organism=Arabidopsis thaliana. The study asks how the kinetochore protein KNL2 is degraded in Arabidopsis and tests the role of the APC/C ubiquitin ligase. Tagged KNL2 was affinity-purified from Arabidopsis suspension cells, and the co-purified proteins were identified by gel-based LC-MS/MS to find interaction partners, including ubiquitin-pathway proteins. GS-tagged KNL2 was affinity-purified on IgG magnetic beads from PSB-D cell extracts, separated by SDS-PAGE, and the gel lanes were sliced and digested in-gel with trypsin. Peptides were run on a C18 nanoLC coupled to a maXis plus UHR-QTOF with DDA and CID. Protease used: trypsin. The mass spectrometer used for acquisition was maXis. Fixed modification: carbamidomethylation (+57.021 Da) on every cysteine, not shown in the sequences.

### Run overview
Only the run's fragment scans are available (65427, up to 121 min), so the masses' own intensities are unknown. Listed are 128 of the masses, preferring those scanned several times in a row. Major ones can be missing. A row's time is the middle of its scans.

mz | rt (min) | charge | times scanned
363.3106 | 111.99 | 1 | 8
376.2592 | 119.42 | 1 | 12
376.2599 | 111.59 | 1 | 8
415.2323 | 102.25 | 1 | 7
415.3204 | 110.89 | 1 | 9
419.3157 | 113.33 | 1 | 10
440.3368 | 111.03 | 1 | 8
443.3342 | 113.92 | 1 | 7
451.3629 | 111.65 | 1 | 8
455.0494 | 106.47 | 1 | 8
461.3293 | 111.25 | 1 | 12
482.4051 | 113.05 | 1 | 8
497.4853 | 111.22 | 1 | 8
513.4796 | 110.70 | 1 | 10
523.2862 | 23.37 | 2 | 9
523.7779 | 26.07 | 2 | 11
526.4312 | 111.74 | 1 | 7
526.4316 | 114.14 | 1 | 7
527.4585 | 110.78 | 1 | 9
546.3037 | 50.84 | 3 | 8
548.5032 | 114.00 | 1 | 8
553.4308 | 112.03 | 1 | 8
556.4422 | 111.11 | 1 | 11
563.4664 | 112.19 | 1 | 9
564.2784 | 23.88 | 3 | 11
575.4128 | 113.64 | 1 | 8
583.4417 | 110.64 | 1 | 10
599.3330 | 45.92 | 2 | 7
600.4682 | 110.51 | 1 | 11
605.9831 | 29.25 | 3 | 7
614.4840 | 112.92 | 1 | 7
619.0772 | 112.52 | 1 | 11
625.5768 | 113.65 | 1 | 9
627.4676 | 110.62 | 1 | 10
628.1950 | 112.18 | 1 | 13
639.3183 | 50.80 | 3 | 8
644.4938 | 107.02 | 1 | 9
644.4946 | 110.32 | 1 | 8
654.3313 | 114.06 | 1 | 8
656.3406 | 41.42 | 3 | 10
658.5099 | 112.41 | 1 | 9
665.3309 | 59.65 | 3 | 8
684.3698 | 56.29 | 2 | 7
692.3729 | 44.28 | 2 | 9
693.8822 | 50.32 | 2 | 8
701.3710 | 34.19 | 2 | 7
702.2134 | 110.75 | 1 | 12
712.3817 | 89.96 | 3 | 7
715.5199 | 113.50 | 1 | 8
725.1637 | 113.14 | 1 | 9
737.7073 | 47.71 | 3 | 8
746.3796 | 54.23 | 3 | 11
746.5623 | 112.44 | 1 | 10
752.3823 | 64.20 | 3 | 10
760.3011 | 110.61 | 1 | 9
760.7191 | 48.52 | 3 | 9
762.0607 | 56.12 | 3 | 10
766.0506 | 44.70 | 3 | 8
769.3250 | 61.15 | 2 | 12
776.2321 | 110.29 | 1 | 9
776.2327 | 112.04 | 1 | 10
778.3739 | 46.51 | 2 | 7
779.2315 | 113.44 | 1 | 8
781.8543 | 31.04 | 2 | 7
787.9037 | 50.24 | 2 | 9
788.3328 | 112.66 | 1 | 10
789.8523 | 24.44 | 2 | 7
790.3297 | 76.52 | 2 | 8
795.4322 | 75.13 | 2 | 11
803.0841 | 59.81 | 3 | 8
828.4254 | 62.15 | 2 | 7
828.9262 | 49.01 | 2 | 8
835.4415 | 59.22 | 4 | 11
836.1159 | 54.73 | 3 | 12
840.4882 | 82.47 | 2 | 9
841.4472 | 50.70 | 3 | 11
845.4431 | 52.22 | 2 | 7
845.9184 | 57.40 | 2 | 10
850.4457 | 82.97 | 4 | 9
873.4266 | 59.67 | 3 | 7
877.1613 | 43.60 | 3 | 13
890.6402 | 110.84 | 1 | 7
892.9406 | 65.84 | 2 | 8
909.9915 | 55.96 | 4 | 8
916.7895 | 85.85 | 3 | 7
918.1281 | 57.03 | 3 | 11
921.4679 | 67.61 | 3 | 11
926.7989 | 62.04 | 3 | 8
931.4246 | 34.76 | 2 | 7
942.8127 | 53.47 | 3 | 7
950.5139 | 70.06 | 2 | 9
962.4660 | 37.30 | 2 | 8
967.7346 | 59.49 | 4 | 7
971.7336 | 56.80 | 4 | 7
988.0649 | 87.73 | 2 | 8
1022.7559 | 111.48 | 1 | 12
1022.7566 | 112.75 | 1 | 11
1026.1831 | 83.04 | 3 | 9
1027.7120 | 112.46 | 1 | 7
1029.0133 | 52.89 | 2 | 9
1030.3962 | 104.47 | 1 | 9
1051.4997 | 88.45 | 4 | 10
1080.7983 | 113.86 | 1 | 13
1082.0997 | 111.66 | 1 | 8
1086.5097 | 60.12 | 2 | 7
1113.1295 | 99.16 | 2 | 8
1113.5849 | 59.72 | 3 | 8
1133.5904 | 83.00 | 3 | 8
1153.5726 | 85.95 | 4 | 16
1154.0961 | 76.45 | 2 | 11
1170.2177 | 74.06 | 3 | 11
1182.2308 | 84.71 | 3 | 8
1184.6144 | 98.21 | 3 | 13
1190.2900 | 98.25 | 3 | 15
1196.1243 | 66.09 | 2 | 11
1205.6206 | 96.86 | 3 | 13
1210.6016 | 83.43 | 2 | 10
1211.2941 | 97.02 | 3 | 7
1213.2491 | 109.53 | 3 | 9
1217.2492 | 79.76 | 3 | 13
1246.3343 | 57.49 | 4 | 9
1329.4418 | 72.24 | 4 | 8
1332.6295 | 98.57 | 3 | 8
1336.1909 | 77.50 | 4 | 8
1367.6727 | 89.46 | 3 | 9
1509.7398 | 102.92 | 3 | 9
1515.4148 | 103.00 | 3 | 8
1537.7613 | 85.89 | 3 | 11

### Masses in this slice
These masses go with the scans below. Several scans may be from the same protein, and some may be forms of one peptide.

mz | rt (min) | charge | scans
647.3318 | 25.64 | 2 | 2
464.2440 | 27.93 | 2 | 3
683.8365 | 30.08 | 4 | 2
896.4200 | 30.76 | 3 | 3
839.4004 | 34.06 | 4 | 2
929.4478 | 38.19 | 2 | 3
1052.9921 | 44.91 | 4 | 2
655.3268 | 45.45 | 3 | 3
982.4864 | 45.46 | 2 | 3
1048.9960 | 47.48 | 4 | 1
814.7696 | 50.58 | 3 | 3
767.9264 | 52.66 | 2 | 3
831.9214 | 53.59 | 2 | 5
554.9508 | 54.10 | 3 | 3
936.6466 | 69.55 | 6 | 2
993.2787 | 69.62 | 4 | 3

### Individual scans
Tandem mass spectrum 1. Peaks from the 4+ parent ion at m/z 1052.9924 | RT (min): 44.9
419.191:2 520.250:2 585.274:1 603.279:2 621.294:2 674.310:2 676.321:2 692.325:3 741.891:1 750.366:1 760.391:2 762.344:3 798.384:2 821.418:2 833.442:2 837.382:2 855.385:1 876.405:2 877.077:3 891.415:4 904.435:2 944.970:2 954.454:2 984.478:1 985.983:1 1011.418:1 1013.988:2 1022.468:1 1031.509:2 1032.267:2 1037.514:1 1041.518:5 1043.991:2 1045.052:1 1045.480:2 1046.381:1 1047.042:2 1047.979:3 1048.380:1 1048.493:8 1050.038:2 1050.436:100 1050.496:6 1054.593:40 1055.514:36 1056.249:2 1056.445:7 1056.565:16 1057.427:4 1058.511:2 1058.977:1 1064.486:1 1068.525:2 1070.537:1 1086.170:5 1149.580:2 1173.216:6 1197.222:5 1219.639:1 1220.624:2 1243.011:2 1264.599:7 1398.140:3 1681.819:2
ID: SALM(+15.99)TTAYVLDNTNAPLHDAADNSLSNPYAHGSGHVDPQK - low
Protein: Subtilisin-like protease SBT1.8 (SBT1.8, Q9ZUF6), if the peptide is right
Identified fragments:
419.191  b4
520.250  b5
603.279  b6-H2O
621.294  b6
674.310  b7-H2O
692.325  b7
837.382  b8-H2O
855.385  b8
876.405  y25+++
954.454  b9
1013.988  b19-H2O++
1048.493  p-H2O++++
1058.511  b20++
1173.216  y33+++
1398.140  y27-NH3++

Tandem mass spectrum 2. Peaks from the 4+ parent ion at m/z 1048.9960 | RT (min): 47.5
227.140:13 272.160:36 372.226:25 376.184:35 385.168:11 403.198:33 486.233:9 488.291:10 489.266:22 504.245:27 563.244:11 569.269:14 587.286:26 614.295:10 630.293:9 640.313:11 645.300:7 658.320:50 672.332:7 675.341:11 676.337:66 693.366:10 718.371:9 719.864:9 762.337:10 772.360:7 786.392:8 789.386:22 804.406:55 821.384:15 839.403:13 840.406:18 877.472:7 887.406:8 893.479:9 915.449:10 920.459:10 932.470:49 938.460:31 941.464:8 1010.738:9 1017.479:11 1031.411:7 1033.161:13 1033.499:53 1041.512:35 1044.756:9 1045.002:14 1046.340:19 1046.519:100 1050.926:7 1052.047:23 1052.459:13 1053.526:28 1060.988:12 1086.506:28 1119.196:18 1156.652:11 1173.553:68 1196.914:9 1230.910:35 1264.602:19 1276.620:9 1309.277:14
ID: SALMTTAYVLDNTNAPLHDAADNSLSNPYAHGSGHVDPQK - low
Protein: Subtilisin-like protease SBT1.8 (SBT1.8, Q9ZUF6), if the peptide is right
Identified fragments:
272.160  b3
372.226  y3
403.198  b4
486.233  b5-H2O
504.245  b5
587.286  b6-H2O
658.320  b7-H2O
676.337  b7
821.384  b8-H2O
839.403  b8
920.459  b9-H2O
938.460  b9
1041.512  b20-H2O++
1044.756  p-NH3++++
1045.002  p-NH3++++ M+1
1196.914  y34+++

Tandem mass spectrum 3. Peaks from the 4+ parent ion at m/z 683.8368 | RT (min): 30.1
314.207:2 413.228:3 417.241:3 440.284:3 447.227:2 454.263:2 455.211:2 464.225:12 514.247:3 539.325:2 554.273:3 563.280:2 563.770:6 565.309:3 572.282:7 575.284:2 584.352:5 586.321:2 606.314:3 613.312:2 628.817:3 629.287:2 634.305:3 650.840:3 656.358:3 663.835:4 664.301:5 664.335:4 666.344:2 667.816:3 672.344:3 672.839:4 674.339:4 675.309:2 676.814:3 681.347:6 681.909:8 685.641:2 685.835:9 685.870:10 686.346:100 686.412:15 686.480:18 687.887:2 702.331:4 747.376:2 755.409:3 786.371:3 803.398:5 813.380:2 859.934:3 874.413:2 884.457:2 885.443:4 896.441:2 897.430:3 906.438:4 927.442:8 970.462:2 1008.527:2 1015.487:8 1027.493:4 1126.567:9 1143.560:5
ID: VENAKDEVEISATHHEPVISTPDSK - high
Protein: Protein IQ-DOMAIN 32 (IQD32, Q9FXI5)
Identified fragments:
554.273  b15+++
634.305  y6
747.376  y7
786.371  b7
803.398  y15++
859.934  y16++
885.443  b8

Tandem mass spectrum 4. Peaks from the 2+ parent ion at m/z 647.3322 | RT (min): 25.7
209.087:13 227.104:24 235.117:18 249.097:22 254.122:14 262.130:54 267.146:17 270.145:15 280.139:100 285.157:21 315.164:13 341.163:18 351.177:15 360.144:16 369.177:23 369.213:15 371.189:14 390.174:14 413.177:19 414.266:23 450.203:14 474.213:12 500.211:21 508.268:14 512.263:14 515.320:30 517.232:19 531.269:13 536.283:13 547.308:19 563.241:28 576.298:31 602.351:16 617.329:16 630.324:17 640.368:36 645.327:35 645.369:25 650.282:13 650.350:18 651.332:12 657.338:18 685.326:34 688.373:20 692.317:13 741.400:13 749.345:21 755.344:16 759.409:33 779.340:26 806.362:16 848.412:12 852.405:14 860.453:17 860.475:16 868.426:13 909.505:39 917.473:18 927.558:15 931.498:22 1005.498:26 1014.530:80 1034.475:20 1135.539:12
ID: AAHPEWSPSAIK - very high
Protein: Subtilisin-like protease SBT1.8 (SBT1.8, Q9ZUF6)
Identified fragments:
262.130  b3-H2O
280.139  b3
369.213  int(PSAI)
390.174  b7++
500.211  int(PEWS)
515.320  y5
576.298  y10++
602.351  y6
692.317  b6
779.340  b7
917.473  y8
1014.530  y9
1034.475  b10

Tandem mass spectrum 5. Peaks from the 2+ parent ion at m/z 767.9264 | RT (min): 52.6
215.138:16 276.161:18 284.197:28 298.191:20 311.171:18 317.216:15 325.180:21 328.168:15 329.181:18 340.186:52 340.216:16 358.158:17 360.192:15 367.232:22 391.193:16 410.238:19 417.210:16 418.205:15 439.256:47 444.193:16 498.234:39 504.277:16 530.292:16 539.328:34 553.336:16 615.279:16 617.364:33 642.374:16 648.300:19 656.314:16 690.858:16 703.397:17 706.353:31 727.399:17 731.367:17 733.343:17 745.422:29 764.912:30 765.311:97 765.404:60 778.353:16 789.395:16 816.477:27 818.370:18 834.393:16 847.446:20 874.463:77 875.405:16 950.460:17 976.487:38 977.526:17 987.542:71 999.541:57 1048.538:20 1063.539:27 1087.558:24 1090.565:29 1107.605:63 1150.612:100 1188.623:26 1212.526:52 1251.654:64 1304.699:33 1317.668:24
ID: AVLTYLEQETLVR - very high
Protein: a variant or close relative of AP-1 complex subunit gamma-1 (GAMMA-ADR, Q84K16)
Identified fragments:
284.197  b3
367.232  b4-H2O
530.292  b5-H2O
617.364  y5
727.399  y6-H2O
745.422  y6
874.463  y7
987.542  y8
1150.612  y9
1251.654  y10

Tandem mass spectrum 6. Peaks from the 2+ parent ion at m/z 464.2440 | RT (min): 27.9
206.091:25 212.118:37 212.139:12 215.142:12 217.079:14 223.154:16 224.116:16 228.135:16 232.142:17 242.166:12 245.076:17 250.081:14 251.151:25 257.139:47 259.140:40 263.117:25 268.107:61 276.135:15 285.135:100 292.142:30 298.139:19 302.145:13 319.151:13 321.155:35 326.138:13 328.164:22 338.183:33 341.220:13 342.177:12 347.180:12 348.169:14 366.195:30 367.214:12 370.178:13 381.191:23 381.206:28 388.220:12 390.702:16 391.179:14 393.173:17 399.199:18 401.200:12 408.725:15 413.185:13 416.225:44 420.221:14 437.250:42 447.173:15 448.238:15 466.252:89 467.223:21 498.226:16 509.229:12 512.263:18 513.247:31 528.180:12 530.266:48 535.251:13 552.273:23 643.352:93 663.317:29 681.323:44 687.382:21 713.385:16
ID: FHLNPSGR - very high
Protein: S-adenosylmethionine synthase 4 (METK4, Q9LUT2) (or a close relative)
Identified fragments:
232.142  y2
257.139  a2
285.135  b2
302.145  y3-NH3
399.199  y4-NH3
416.225  y4
512.263  b4
513.247  y5-NH3
530.266  y5
643.352  y6

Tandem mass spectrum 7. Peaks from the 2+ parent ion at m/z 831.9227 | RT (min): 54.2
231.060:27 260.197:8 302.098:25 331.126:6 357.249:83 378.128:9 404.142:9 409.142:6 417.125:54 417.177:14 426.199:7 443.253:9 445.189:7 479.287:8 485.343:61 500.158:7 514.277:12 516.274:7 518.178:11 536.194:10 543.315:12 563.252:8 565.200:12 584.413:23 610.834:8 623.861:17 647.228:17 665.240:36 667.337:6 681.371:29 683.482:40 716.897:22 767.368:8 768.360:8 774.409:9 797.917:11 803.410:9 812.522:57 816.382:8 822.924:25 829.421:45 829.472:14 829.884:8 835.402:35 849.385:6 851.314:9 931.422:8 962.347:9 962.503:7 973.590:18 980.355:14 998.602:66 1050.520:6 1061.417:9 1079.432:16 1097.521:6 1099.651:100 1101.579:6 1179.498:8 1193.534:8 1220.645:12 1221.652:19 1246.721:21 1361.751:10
ID: DDADFTWEVVKPLK - very high
Protein: S-adenosylmethionine synthase 4 (METK4, Q9LUT2)
Identified fragments:
231.060  b2
260.197  y2
302.098  b3
357.249  y3
417.125  b4
417.177  int(TWE)
485.343  y4
584.413  y5
623.861  y10++
647.228  b6-H2O
665.240  b6
681.371  y11++
683.482  y6
716.897  y12++
774.409  y13++
812.522  y7
822.924  p-H2O++
851.314  b7
962.347  b8-H2O
980.355  b8
998.602  y8
1061.417  b9-H2O
1079.432  b9
1099.651  y9
1246.721  y10
1361.751  y11

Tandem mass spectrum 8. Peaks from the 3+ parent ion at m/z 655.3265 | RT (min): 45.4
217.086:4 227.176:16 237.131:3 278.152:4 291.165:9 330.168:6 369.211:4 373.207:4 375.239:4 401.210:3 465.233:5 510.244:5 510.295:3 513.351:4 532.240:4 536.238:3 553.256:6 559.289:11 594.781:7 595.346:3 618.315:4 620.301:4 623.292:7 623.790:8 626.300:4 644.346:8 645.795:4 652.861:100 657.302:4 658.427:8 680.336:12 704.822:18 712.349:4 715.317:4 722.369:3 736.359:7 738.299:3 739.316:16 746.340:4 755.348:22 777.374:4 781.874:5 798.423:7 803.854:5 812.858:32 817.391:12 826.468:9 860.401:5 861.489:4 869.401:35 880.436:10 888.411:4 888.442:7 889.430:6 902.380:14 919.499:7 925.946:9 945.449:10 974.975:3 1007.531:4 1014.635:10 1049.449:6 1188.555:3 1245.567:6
ID: IIIDTYGGWGAHGGGAFSGK - very high
Protein: S-adenosylmethionine synthase 4 (METK4, Q9LUT2) (or a close relative)
Identified fragments:
227.176  b2
291.165  y3
330.168  int(IDT)
594.781  y13++
623.292  y14++
623.790  y14++ M+1
680.336  y8
704.822  y15++
746.340  y16-H2O++
755.348  y16++
803.854  y17-H2O++
812.858  y17++
817.391  y9
860.401  y18-H2O++
869.401  y18++
888.442  y10
925.946  y19++
945.449  y11
1188.555  y13
1245.567  y14

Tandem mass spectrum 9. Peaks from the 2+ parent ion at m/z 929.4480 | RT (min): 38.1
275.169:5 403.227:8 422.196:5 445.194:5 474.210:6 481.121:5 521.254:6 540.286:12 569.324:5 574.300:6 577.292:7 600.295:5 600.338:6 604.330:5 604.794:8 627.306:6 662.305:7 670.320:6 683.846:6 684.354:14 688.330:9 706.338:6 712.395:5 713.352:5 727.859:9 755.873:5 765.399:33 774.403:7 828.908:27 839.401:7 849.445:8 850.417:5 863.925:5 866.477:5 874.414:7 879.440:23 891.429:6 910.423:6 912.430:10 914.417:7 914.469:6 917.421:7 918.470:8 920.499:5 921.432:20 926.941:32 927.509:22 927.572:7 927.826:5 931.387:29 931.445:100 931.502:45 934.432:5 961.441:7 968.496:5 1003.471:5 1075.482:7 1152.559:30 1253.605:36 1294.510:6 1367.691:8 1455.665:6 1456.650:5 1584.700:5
ID: AEFGSITWSNPQHEVR - very high
Protein: Subtilisin-like protease SBT1.8 (SBT1.8, Q9ZUF6)
Identified fragments:
403.227  y3
540.286  y4
627.306  y10++
683.846  y11++
688.330  b7-H2O
706.338  b7
755.873  y13++
765.399  y6
874.414  b8-H2O
879.440  y7
961.441  b9-H2O
1075.482  b10-H2O
1152.559  y9
1253.605  y10
1455.665  b13
1584.700  b14

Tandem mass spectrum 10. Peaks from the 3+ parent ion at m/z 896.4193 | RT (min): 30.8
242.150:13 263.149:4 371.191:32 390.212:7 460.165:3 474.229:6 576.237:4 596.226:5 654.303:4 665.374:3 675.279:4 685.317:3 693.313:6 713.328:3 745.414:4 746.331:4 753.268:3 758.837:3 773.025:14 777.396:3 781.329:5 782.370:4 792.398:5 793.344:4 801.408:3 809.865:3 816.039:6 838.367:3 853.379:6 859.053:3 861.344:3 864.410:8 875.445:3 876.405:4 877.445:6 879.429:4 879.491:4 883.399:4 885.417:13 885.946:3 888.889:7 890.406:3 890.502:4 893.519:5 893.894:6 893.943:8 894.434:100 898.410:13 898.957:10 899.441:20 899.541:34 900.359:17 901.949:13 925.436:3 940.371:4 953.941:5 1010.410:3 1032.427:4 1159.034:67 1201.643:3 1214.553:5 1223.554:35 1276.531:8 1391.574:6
ID: IQEPDAQISSEN(+0.98)GNVASENTKPSDR - low; IQEPDAQISSENGN(+0.98)VASENTKPSDR - very low; IQEPDAQISSENGNVASEN(+0.98)TKPSDR - very low
Same sequence; the site is what is uncertain.
Protein: Protein IQ-DOMAIN 29 (IQD29, A0A1P8B0B7)
Identified fragments for the first candidate:
242.150  b2
371.191  b3
474.229  y4
654.303  b6
773.025  y22+++
782.370  b7
809.865  y15++
816.039  y23+++
853.379  y16++
877.445  b8-H2O
890.406  p-H2O+++
1159.034  y22++
1214.553  y23-H2O++
1223.554  y23++

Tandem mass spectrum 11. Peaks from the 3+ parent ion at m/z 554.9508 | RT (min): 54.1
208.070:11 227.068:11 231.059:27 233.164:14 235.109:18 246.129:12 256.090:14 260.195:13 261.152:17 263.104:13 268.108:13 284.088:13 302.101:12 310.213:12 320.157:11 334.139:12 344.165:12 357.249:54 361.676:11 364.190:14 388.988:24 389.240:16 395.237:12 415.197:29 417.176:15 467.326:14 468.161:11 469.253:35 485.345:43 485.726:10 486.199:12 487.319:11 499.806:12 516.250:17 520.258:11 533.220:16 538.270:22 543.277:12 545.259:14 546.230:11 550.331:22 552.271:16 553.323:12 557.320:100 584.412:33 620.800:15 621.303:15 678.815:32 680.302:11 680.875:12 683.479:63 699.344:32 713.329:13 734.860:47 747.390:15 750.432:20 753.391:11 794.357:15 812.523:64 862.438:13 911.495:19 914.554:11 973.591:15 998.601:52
The same neutral mass as scan 7, at another charge and at about the same time. Recurring here: that scan's b3, y2, y3, y4, y5, y6, y7 and y8.
ID: DDADFTWEVVKPLK - very high
Protein: S-adenosylmethionine synthase 4 (METK4, Q9LUT2)
Identified fragments:
231.059  b2
260.195  y2
284.088  b3-H2O
302.101  b3
334.139  int(ADF)
357.249  y3
415.197  int(WEV)
417.176  int(TWE)
485.345  y4
499.806  y8++
550.331  y9++
584.412  y5
683.479  y6
812.523  y7
998.601  y8

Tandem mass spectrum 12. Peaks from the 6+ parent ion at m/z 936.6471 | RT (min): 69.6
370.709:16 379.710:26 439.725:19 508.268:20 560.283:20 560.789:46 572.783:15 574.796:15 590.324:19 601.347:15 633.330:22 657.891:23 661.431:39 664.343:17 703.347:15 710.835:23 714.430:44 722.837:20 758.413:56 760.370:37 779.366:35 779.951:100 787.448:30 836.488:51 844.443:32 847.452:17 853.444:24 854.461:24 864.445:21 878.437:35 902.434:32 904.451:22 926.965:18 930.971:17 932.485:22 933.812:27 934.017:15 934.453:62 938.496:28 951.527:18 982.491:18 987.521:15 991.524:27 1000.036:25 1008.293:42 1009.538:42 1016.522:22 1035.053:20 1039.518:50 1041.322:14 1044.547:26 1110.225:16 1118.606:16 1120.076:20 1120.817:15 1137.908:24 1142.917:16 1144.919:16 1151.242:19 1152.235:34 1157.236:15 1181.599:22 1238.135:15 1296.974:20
ID: unidentified

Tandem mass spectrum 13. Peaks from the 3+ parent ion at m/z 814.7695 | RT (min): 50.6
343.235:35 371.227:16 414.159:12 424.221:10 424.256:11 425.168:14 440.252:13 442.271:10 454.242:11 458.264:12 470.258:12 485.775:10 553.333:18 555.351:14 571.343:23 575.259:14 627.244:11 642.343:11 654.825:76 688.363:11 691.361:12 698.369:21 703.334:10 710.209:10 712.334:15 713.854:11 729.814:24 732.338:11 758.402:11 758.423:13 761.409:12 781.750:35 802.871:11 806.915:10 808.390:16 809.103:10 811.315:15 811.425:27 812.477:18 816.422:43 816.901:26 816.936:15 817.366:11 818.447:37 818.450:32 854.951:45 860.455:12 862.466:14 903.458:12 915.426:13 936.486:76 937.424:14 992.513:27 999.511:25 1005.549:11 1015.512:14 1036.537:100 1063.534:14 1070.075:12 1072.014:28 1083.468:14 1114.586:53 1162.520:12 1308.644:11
ID: LTGVSLYSGVGM(+15.99)GTKPLELVYNK - high
Protein: Subtilisin-like protease SBT1.8 (SBT1.8, Q9ZUF6)
Identified fragments:
343.235  a4
371.227  b4
424.221  y3
440.252  b5-H2O
458.264  b5
553.333  b6-H2O
571.343  b6
809.103  p-NH3+++
811.425  y15++
854.951  y16++
860.455  b9-H2O
936.486  y17++
1036.537  y19++
1114.586  y21++

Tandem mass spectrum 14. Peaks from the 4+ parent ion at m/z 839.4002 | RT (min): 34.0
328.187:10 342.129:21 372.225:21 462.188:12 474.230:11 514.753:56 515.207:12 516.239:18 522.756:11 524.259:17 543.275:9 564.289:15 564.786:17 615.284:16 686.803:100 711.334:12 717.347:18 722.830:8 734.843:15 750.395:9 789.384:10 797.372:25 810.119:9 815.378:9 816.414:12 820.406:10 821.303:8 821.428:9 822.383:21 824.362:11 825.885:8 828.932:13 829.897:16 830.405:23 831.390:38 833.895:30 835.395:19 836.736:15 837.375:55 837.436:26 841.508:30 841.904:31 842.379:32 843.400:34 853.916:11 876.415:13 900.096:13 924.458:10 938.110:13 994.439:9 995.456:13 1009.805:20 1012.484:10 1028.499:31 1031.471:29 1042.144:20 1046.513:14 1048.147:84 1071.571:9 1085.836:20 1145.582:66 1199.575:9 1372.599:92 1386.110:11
ID: VLDNTNAPLHDAADNSLSNPYAHGSGHVDPQK - high
Protein: Subtilisin-like protease SBT1.8 (SBT1.8, Q9ZUF6)
Identified fragments:
328.187  b3
372.225  y3
543.275  b5
711.334  b7-NH3
797.372  y15++
853.916  y16++
876.415  y25+++
900.096  y26+++
924.458  y9
938.110  y27+++
1009.805  y29+++
1048.147  y30+++
1085.836  y31+++

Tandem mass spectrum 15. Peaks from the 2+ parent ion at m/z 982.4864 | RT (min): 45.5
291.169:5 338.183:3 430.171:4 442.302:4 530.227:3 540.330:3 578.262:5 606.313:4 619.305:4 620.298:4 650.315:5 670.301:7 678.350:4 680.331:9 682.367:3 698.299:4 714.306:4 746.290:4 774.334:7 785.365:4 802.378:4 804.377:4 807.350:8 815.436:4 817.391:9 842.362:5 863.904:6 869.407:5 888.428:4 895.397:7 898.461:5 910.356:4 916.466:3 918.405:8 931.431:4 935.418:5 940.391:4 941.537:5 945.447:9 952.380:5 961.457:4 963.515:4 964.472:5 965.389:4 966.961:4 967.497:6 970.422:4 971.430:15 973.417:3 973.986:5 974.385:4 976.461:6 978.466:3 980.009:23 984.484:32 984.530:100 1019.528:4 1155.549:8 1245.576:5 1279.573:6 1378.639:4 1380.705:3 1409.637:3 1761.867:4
The same neutral mass as scan 8, at another charge and at about the same time. Shared peaks include that scan's y3, y8, y9, y10, y11, y14 and y18++.
ID: IIIDTYGGWGAHGGGAFSGK - high
Protein: S-adenosylmethionine synthase 4 (METK4, Q9LUT2) (or a close relative)
Identified fragments:
291.169  y3
680.331  y8
815.436  b8-H2O
817.391  y9
869.407  y18++
888.428  y10
945.447  y11
973.986  p-NH3++
1019.528  b9
1245.576  y14

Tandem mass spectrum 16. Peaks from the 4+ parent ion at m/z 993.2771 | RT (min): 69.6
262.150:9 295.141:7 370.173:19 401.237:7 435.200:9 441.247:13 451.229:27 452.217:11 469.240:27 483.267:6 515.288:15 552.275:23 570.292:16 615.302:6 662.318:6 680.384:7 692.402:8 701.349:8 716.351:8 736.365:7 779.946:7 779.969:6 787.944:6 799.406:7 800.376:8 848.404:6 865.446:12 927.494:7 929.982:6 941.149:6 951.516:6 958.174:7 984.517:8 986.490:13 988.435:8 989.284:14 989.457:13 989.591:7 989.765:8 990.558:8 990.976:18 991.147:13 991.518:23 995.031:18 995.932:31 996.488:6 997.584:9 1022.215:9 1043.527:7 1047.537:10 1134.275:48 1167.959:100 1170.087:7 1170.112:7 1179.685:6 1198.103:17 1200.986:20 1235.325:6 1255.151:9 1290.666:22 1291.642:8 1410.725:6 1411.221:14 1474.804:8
ID: GPNTVTPEILKPDVIGPGVNILAGWSDAIGPTGLDKDSR - high
Protein: Subtilisin-like protease SBT1.8 (SBT1.8, Q9ZUF6)
Identified fragments:
262.150  y2
370.173  b4
441.247  a5
451.229  b5-H2O
452.217  b5-NH3
469.240  b5
552.275  b6-H2O
570.292  b6
716.351  y14++
787.944  b15++
799.406  y24+++
800.376  y15-H2O++
929.982  y18++
991.518  b20-NH3++
1043.527  y20++
1134.275  y33+++
1167.959  y34+++
1170.112  y23++
1200.986  y35+++
1255.151  y25++
1410.725  y28++
1411.221  y28++ M+1
1474.804  y29++

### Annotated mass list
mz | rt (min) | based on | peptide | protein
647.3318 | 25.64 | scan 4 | AAHPEWSPSAIK | SBT1.8
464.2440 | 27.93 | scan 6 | FHLNPSGR | METK4 (or a close relative)
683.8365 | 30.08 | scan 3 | VENAKDEVEISATHHEPVISTPDSK | IQD32
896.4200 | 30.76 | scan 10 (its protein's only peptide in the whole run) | IQEPDAQISSEN(+0.98)GNVASENTKPSDR (site uncertain) | IQD29 (rests on one peptide)
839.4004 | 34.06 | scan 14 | VLDNTNAPLHDAADNSLSNPYAHGSGHVDPQK | SBT1.8
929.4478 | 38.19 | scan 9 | AEFGSITWSNPQHEVR | SBT1.8
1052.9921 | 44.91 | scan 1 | SALM(+15.99)TTAYVLDNTNAPLHDAADNSLSNPYAHGSGHVDPQK (uncertain) | SBT1.8, if the peptide is right
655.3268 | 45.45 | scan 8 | IIIDTYGGWGAHGGGAFSGK | METK4 (or a close relative)
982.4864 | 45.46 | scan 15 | IIIDTYGGWGAHGGGAFSGK | METK4 (or a close relative)
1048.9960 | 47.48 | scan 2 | SALMTTAYVLDNTNAPLHDAADNSLSNPYAHGSGHVDPQK (uncertain) | SBT1.8, if the peptide is right
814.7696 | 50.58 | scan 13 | LTGVSLYSGVGM(+15.99)GTKPLELVYNK | SBT1.8
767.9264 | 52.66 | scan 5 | AVLTYLEQETLVR | a variant or close relative of GAMMA-ADR
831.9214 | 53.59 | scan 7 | DDADFTWEVVKPLK | METK4
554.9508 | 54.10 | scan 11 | DDADFTWEVVKPLK | METK4
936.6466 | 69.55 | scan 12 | not assigned | -
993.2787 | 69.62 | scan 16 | GPNTVTPEILKPDVIGPGVNILAGWSDAIGPTGLDKDSR | SBT1.8

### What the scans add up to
- Scans 4, 9, 13, 14 and 16: 5 peptides of Subtilisin-like protease SBT1.8 (SBT1.8, Q9ZUF6). These scans cover residues 349-371, 487-525, 551-562, 571-602 and 729-744 of its 754 residues. Scans 1 and 2 may belong here too.
- Scans 6, 7, 8, 11 and 15: 3 peptides of S-adenosylmethionine synthase 4 (METK4, Q9LUT2). These scans cover residues 230-237, 254-273 and 374-387 of its 393 residues. 2 of the peptides could also come from a close relative.